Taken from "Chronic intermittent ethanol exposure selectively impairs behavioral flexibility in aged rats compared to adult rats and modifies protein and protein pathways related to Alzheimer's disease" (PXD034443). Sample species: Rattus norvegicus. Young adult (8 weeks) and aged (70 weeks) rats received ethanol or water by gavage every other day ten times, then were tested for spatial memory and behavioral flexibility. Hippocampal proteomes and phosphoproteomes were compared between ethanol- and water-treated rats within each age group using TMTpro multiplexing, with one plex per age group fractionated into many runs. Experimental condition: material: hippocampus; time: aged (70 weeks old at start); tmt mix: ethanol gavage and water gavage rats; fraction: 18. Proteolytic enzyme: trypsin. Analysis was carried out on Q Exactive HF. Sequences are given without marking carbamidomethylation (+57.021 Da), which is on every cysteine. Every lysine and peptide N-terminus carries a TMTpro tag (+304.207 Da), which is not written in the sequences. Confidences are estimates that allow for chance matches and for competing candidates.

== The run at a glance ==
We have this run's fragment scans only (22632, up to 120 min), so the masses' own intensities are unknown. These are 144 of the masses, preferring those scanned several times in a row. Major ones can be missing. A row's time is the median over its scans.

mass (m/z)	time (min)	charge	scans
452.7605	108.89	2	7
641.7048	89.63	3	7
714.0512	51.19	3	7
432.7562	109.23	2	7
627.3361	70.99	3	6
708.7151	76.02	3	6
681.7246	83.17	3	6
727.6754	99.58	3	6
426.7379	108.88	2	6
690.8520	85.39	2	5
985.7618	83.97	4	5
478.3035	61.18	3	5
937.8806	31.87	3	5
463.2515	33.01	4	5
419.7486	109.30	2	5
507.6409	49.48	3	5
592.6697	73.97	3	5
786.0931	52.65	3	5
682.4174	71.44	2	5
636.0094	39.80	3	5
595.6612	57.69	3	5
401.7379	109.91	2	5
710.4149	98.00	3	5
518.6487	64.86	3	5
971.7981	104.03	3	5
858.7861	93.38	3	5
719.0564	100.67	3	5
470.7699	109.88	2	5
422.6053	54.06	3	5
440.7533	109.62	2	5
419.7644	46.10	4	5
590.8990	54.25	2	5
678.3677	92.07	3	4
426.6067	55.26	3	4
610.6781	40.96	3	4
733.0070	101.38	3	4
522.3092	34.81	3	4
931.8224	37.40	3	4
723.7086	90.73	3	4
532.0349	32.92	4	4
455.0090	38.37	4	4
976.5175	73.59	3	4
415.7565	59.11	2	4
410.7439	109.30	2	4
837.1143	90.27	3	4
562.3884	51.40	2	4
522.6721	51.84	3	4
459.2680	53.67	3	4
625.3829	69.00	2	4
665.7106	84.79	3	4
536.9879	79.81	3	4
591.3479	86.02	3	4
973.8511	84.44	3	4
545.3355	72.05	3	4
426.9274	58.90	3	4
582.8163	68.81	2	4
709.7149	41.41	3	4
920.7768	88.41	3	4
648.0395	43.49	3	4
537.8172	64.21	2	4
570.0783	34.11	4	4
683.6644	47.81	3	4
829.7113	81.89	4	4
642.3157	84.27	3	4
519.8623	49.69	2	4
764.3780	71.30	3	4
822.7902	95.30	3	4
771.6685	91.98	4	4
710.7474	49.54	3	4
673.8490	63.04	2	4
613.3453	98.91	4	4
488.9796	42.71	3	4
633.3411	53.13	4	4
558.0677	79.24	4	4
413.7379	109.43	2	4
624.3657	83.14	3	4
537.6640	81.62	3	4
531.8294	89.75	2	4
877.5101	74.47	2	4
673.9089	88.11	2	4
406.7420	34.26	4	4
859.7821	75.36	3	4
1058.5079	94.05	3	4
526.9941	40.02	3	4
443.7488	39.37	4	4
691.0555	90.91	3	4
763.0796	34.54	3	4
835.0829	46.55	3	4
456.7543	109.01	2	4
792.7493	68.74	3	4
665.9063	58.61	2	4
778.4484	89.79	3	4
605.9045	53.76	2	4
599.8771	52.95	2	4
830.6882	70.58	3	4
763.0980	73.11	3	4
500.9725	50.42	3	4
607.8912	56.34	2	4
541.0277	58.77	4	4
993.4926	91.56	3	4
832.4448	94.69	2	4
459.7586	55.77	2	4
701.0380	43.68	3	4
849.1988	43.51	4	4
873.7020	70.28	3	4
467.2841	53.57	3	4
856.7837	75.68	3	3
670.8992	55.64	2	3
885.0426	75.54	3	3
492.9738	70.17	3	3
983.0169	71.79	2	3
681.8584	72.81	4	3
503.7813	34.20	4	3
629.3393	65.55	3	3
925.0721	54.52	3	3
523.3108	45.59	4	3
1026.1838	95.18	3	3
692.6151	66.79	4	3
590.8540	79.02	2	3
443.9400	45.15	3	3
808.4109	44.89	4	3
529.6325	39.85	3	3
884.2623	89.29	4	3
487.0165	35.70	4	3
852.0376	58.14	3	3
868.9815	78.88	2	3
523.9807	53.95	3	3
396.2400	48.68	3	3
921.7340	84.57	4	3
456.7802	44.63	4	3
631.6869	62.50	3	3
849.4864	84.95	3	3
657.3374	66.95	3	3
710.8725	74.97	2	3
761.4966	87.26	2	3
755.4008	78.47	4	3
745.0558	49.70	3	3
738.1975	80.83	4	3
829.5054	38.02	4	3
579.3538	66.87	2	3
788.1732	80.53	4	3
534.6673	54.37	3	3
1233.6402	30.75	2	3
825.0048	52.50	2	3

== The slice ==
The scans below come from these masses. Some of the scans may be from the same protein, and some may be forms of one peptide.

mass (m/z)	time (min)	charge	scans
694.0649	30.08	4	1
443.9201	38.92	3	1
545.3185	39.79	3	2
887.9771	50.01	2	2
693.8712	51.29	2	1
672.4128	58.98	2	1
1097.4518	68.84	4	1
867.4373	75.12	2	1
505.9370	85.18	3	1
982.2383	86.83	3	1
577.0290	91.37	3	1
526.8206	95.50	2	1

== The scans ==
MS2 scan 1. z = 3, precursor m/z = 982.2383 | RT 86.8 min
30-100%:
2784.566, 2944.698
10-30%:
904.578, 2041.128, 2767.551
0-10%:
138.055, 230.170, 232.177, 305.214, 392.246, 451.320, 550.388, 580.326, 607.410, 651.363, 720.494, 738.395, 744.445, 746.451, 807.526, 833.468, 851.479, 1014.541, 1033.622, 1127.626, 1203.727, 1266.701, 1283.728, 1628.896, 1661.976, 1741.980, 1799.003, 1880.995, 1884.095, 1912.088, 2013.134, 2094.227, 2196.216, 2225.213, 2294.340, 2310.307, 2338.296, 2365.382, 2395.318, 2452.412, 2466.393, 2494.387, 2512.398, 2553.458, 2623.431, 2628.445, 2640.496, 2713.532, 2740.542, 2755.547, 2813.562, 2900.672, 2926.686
Explained peaks: y1 451.320, y2 550.388, y3 607.410, y4 720.494, y5 807.526, y6 904.578, y7 1033.622, y9 1203.727, y13 1661.976, y16 2094.227, y18 2294.340, y19 2365.382, y20 2452.412, y21 2553.458, b1 392.246, b3 580.326, b4 651.363, b5 738.395, b6 851.479, b7 1014.541, b8 1127.626, b9 1283.728, b12 1628.896, b13 1741.980, b14 1799.003, b15 1912.088, b16 2041.128, b18 2225.213, b19 2338.296, b20 2395.318, b21 2494.387, b6-H2O 833.468, b9-NH3 1266.701, a15 1884.095, a16 2013.134, a19 2310.307, a21 2466.393, prec 2944.698, cleaved tag 305.214
Best candidate: STSASLYIRPTFIGIEPSLGVK (firm)
From: Branched-chain-amino-acid aminotransferase, cytosolic (Bcat1, P54690)

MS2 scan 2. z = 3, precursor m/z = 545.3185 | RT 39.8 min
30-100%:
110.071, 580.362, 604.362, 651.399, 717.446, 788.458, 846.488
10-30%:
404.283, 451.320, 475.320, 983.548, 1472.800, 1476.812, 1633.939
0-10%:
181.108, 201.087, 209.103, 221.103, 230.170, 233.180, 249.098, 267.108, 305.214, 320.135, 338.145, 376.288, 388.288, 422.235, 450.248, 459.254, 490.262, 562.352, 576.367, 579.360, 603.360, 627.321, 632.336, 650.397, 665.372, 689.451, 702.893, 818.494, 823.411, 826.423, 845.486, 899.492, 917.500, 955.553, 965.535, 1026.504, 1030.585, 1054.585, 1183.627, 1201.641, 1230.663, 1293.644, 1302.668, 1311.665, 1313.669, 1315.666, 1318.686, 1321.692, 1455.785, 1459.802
Explained peaks: y1 451.320, y2 580.362, y3 651.399, y4 788.458, y5 917.500, y5^2 459.254, y6 1030.585, y8 1230.663, b1 404.283, b2 475.320, b3 604.362, b4 717.446, b5 846.488, b6 983.548, b7 1054.585, b8 1183.627, y2-H2O 562.352, y5-H2O 899.492, y5-H2O^2 450.248, b6-H2O 965.535, a1 376.288, a3 576.367, a4 689.451, a5 818.494, a6 955.553, prec 1633.939, int HA-CO 181.108, int AE 201.087, int HA 209.103, int EH-H2O 249.098, int EH 267.108, int EHA-H2O 320.135, int EHA 338.145, immonium H 110.071, cleaved tag 305.214
Best candidate: VAEIEHAEK (firm)
From: T-complex protein 1 subunit beta (Cct2, Q5XIM9)

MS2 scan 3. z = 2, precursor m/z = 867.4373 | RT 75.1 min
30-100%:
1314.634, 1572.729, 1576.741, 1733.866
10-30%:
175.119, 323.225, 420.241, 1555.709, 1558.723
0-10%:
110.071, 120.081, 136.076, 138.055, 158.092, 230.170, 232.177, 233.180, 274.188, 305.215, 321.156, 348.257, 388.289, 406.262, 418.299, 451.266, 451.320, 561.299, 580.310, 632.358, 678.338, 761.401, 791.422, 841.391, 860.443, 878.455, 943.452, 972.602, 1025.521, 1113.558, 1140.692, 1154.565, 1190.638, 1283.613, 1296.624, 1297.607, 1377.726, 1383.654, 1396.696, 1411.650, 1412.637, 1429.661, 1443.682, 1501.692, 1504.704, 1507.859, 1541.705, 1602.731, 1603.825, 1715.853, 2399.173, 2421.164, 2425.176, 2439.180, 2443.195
Explained peaks: y1 175.119, y3 451.266, y4 580.310, y7 943.452, y9 1113.558, y11 1314.634, b1 420.241, b4 678.338, b5 791.422, b6 878.455, b7 1025.521, b8 1154.565, b9 1283.613, b10 1396.696, y1-NH3 158.092, y2-NH3 321.156, y11-H2O 1296.624, y11-NH3 1297.607, b6-H2O 860.443, prec 1733.866, immonium F 120.081, immonium Y 136.076, cleaved tag 305.215
Best candidate: N[Deamidated]NSGLSFEELYR (firm)
From: Cullin-3 (Cul3, B5DF89)

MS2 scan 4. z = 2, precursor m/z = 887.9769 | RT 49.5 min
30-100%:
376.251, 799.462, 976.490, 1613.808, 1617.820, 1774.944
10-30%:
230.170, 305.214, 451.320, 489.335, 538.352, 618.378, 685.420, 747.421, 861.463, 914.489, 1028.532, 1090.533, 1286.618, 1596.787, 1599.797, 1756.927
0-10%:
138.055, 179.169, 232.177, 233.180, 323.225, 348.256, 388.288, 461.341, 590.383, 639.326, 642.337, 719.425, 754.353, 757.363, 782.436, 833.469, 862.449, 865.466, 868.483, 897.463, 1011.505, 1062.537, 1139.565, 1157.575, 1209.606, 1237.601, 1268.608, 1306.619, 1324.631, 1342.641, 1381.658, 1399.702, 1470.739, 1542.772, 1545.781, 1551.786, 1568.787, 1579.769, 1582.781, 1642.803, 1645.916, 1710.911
Explained peaks: y1 451.320, y5 914.489, y6 1028.532, y7 1157.575, b3 618.378, b4 747.421, b5 861.463, b9 1324.631, y5-NH3 897.463, y6-NH3 1011.505, y7-H2O 1139.565, b9-H2O 1306.619, a3 590.383, a4 719.425, a5 833.469, prec 1774.944, cleaved tag 305.214
Best candidate: DVVENGENYK (tentative)
From: a variant or close relative of Glutamine--tRNA ligase (Qars1, Q66H61), if the peptide is right

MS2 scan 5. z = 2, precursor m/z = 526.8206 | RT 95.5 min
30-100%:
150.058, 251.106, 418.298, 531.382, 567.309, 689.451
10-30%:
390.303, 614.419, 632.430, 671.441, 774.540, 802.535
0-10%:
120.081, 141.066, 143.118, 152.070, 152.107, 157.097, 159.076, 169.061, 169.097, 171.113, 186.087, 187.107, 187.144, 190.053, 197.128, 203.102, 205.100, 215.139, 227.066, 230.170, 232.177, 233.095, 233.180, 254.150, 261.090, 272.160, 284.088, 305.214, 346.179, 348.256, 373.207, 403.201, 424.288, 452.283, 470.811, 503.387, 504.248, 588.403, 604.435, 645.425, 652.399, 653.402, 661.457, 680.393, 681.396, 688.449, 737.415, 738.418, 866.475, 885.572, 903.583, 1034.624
Explained peaks: y1 150.058, y2 251.106, b1 418.298, b2 531.382, b3 632.430, b4 689.451, b5 802.535, b6 903.583, y2-H2O 233.095, y3-H2O 346.179, y4-H2O 403.201, y5-H2O 504.248, b3-H2O 614.419, b4-H2O 671.441, b6-H2O 885.572, a1 390.303, a2 503.387, a3 604.435, a4 661.457, a5 774.540, int TG-H2O 141.066, int GL-CO 143.118, int TG 159.076, int GL 171.113, int LT-CO 187.144, int LT-H2O 197.128, int LT 215.139, int LTG-H2O 254.150, int LTG 272.160, int TGLT 373.207, cleaved tag 305.214
Best candidate: LLTGLTM (good); LITGLTM (speculative)
From: NADH-ubiquinone oxidoreductase chain 4 (Mt-nd4, P05508) (or a close relative)

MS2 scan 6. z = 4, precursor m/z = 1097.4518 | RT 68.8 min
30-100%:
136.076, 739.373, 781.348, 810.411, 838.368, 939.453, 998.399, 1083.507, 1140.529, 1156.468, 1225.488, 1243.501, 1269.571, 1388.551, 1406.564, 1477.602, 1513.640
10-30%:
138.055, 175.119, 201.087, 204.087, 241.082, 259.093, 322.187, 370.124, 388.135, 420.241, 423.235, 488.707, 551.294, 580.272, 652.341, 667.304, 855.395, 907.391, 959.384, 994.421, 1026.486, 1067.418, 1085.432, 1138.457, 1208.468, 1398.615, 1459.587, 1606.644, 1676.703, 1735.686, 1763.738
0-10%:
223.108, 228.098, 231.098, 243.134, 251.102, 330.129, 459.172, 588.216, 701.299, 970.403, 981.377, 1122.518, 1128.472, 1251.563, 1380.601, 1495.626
Explained peaks: y1 175.119, y2 322.187, y3 423.235, y4 551.294, y5 652.341, y6 739.373, y7 810.411, y8 939.453, y9 1026.486, y10 1083.507, y11 1140.529, y12 1269.571, y13 1398.615, y14 1513.640, y15 1676.703, y16 1763.738, b1 420.241, b2 580.272, b3 667.304, b4 781.348, b5 838.368, b6 998.399, b7 1085.432, b8 1156.468, b9 1243.501, b10 1406.564, b11 1477.602, b12 1606.644, b13 1735.686, y11-H2O 1122.518, y12-H2O 1251.563, y13-H2O 1380.601, y14-H2O 1495.626, b6-NH3 981.377, b7-H2O 1067.418, b8-H2O 1138.457, b9-H2O 1225.488, b10-H2O 1388.551, b11-H2O 1459.587, a6 970.403, a8 1128.472, int AE 201.087, int SY-CO 223.108, int TE 231.098, int EE-H2O 241.082, int EL 243.134, int SY 251.102, int EE 259.093, int AEE 330.129, int EEE-H2O 370.124, int EEE 388.135, int AEEE 459.172, immonium Y 136.076
Best candidate: DCSNGCSASYAEEEELEASTESYDEEGGSEASTQTFR (firm)
From: Branched-chain-amino-acid aminotransferase, cytosolic (Bcat1, P54690)

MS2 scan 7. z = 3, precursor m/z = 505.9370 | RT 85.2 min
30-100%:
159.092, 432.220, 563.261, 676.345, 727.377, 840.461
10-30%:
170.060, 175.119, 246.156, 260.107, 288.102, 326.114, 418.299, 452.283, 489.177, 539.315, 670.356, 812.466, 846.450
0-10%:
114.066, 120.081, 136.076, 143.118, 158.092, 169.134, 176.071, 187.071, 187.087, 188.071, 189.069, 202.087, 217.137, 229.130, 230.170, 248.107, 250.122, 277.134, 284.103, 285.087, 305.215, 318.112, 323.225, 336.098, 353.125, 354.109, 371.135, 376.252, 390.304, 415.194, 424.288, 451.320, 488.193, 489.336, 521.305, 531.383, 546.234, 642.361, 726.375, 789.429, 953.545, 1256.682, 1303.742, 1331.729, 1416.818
Explained peaks: y1 175.119, y2 246.156, y4 432.220, y5 563.261, y6 676.345, y7 789.429, y8 846.450, b1 452.283, b2 539.315, b3 670.356, b4 727.377, b5 840.461, b6 953.545, y1-NH3 158.092, y2-NH3 229.130, y4-NH3 415.194, y5-NH3 546.234, b2-H2O 521.305, a1 424.288, a3 642.361, a5 812.466, int GE 187.071, int MG 189.069, int MGE 318.112, immonium F 120.081, cleaved tag 305.215
Best candidate: FSMGLLMGEAR (firm)
From: Glutamine--tRNA ligase (Qars1, Q66H61)

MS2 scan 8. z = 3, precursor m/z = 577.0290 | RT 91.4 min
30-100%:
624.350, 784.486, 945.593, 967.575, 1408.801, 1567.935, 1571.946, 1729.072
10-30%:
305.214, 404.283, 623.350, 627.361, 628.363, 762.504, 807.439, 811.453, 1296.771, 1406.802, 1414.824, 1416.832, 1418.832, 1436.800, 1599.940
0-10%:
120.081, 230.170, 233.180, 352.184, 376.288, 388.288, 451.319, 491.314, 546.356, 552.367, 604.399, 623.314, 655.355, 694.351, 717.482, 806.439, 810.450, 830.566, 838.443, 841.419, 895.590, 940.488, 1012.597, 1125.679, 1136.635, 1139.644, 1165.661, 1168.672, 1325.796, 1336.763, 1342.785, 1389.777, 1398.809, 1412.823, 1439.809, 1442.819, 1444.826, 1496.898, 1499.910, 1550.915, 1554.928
Explained peaks: y1 451.319, y2 552.367, y4 762.504, y6 1012.597, y7 1125.679, y9 1325.796, b1 404.283, b2 491.314, b3 604.399, b4 717.482, b5 830.566, b6 967.575, a1 376.288, prec 1729.072, cleaved tag 305.214
Best candidate: VSIILDPLTK and a sodium ion in place of a proton (+21.982 Da), position not fixed by the fragments (tentative)
From: NADH-ubiquinone oxidoreductase chain 4 (Mt-nd4, P05508), if the peptide is right

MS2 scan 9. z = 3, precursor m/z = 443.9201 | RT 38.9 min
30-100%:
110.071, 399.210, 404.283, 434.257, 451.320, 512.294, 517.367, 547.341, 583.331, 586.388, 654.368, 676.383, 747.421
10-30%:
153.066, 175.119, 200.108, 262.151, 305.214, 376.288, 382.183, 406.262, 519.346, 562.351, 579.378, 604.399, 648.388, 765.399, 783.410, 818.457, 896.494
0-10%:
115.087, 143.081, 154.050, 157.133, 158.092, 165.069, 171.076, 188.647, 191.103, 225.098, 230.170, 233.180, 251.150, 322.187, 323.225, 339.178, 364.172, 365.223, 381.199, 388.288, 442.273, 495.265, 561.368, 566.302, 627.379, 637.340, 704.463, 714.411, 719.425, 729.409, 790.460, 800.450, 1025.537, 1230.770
Explained peaks: y1 175.119, y2 262.151, y3 399.210, y3^2 200.108, y4 512.294, y5 583.331, y6 654.368, y7 783.410, y8 896.494, b1 434.257, b2 547.341, b3 676.383, b4 747.421, b5 818.457, y1-NH3 158.092, y3-H2O 381.199, y3-NH3 382.183, y3-H2O^2 191.103, y4-NH3 495.265, y5-NH3 566.302, y6-NH3 637.340, y7-H2O 765.399, b4-H2O 729.409, b5-H2O 800.450, a1 406.262, a2 519.346, a3 648.388, a4 719.425, a5 790.460, int AA-CO 115.087, int AA 143.081, int HS 225.098, int LH 251.150, int ALH 322.187, immonium H 110.071, cleaved tag 305.214
Best candidate: ELEAALHSR (firm)
From: Ankyrin repeat domain 13 family, member D (Predicted) (Ankrd13d, A6HYX0)

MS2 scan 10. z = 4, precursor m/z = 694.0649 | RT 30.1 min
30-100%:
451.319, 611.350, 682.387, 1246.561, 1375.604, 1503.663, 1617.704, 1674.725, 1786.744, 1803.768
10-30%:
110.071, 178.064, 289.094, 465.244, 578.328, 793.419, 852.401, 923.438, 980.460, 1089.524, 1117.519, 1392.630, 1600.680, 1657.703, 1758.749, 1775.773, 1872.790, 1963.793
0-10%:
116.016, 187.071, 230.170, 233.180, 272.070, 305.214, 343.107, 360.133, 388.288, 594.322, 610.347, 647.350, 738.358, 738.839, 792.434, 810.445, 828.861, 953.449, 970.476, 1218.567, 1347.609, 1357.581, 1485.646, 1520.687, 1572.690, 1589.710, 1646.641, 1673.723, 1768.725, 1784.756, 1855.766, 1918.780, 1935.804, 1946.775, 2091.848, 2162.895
Explained peaks: y1 451.319, y2 611.350, y3 682.387, y4 810.445, y5 970.476, y11^2 828.861, b1 465.244, b2 578.328, b3 738.358, b4 852.401, b5 923.438, b6 980.460, b7 1117.519, b8 1246.561, b9 1375.604, b10 1503.663, b11 1617.704, b12 1674.725, b13 1803.768, b14 1963.793, b15 2091.848, b16 2162.895, y2-NH3 594.322, y4-H2O 792.434, y4-NH3 793.419, y5-NH3 953.449, y12-H2O 1775.773, b9-H2O 1357.581, b10-H2O 1485.646, b11-NH3 1600.680, b12-NH3 1657.703, b13-NH3 1786.744, b14-NH3 1946.775, a7 1089.524, a8 1218.567, a9 1347.609, a11 1589.710, a14 1935.804, int GE 187.071, int CQ 289.094, int CQA 360.133, immonium H 110.071, cleaved tag 305.214
Best candidate: CLCNAGHEEQNGECQACK (firm)
From: receptor protein-tyrosine kinase (Epha4, D3ZZK3)

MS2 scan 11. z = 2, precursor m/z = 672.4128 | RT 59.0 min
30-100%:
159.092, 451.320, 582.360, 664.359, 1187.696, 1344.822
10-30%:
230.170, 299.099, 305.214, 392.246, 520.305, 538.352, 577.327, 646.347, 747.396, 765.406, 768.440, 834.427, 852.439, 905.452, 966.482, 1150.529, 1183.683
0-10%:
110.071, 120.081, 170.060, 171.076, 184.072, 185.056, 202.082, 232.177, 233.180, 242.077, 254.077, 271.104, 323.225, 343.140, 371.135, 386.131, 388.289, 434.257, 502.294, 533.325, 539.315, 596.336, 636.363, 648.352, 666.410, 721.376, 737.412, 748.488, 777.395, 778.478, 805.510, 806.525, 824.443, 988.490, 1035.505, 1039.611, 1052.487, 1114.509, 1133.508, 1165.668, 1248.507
Explained peaks: y1 451.320, y2 538.352, y4 748.488, y5 805.510, b1 392.246, b2 539.315, b3 596.336, immonium F 120.081, cleaved tag 305.214
Best candidate: SFGPLSK (firm)
From: a variant or close relative of receptor protein-tyrosine kinase (Epha4, D3ZZK3)

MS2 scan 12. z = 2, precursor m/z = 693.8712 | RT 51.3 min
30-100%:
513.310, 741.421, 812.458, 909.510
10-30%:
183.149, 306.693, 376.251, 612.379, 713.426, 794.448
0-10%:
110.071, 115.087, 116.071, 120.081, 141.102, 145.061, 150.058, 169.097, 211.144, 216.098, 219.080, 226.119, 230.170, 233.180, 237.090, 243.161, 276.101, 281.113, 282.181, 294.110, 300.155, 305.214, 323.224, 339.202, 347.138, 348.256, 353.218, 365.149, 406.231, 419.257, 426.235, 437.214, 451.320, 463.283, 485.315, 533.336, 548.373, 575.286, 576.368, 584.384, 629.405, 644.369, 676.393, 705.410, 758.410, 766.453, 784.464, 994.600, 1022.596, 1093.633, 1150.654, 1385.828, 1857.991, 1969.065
Explained peaks: y1 150.058, y2 237.090, y3 294.110, y4 365.149, y6 575.286, b1 376.251, b2 513.310, b3 612.379, b4 741.421, b5 812.458, b6 909.510, b7 1022.596, b8 1093.633, b9 1150.654, y2-H2O 219.080, y3-H2O 276.101, y4-H2O 347.138, b5-H2O 794.448, a1 348.256, a2 485.315, a3 584.384, a4 713.426, a5 784.464, a7 994.600, int AP-CO 141.102, int GS 145.061, int AP 169.097, int PI-CO 183.149, int PI 211.144, int AGS 216.098, int API 282.181, int VEA 300.155, int PIAG 339.202, int APIA 353.218, int PIAGS 426.235, int HVEA 437.214, immonium H 110.071, cleaved tag 305.214
Best candidate: AHVEAPIAGSM (firm)
From: NADH-ubiquinone oxidoreductase chain 4 (Mt-nd4, P05508)

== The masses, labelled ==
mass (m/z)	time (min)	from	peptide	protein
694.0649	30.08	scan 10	CLCNAGHEEQNGECQACK	Epha4
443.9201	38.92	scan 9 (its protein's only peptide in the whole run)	ELEAALHSR	Ankrd13d (rests on one peptide)
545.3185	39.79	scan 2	VAEIEHAEK	Cct2
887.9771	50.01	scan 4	DVVENGENYK (uncertain)	a variant or close relative of Qars1, if the peptide is right
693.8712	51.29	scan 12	AHVEAPIAGSM	Mt-nd4
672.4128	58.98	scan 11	SFGPLSK	a variant or close relative of Epha4
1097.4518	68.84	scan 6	DCSNGCSASYAEEEELEASTESYDEEGGSEASTQTFR	Bcat1
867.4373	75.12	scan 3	N[Deamidated]NSGLSFEELYR	Cul3
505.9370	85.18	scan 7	FSMGLLMGEAR	Qars1
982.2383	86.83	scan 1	STSASLYIRPTFIGIEPSLGVK	Bcat1
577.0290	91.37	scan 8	VSIILDPLTK with a sodium ion in place of a proton (+21.982 Da); the site is not settled (only a guess)	Mt-nd4, if the peptide is right
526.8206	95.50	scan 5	LLTGLTM	Mt-nd4 (or a close relative)

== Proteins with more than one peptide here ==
- Scans 1 and 6: 2 peptides of Branched-chain-amino-acid aminotransferase, cytosolic (Bcat1, P54690). These scans cover residues 15-51 and 180-201 of its 411 residues.
- Scans 5 and 12: 2 peptides of NADH-ubiquinone oxidoreductase chain 4 (Mt-nd4, P05508). These scans cover residues 219-229 and 453-459 of its 459 residues. 1 of the peptides could also come from a close relative. Scan 8 may belong here too.
- Scans 10 and 11: 2 peptides of receptor protein-tyrosine kinase (Epha4, D3ZZK3) or of its close relatives.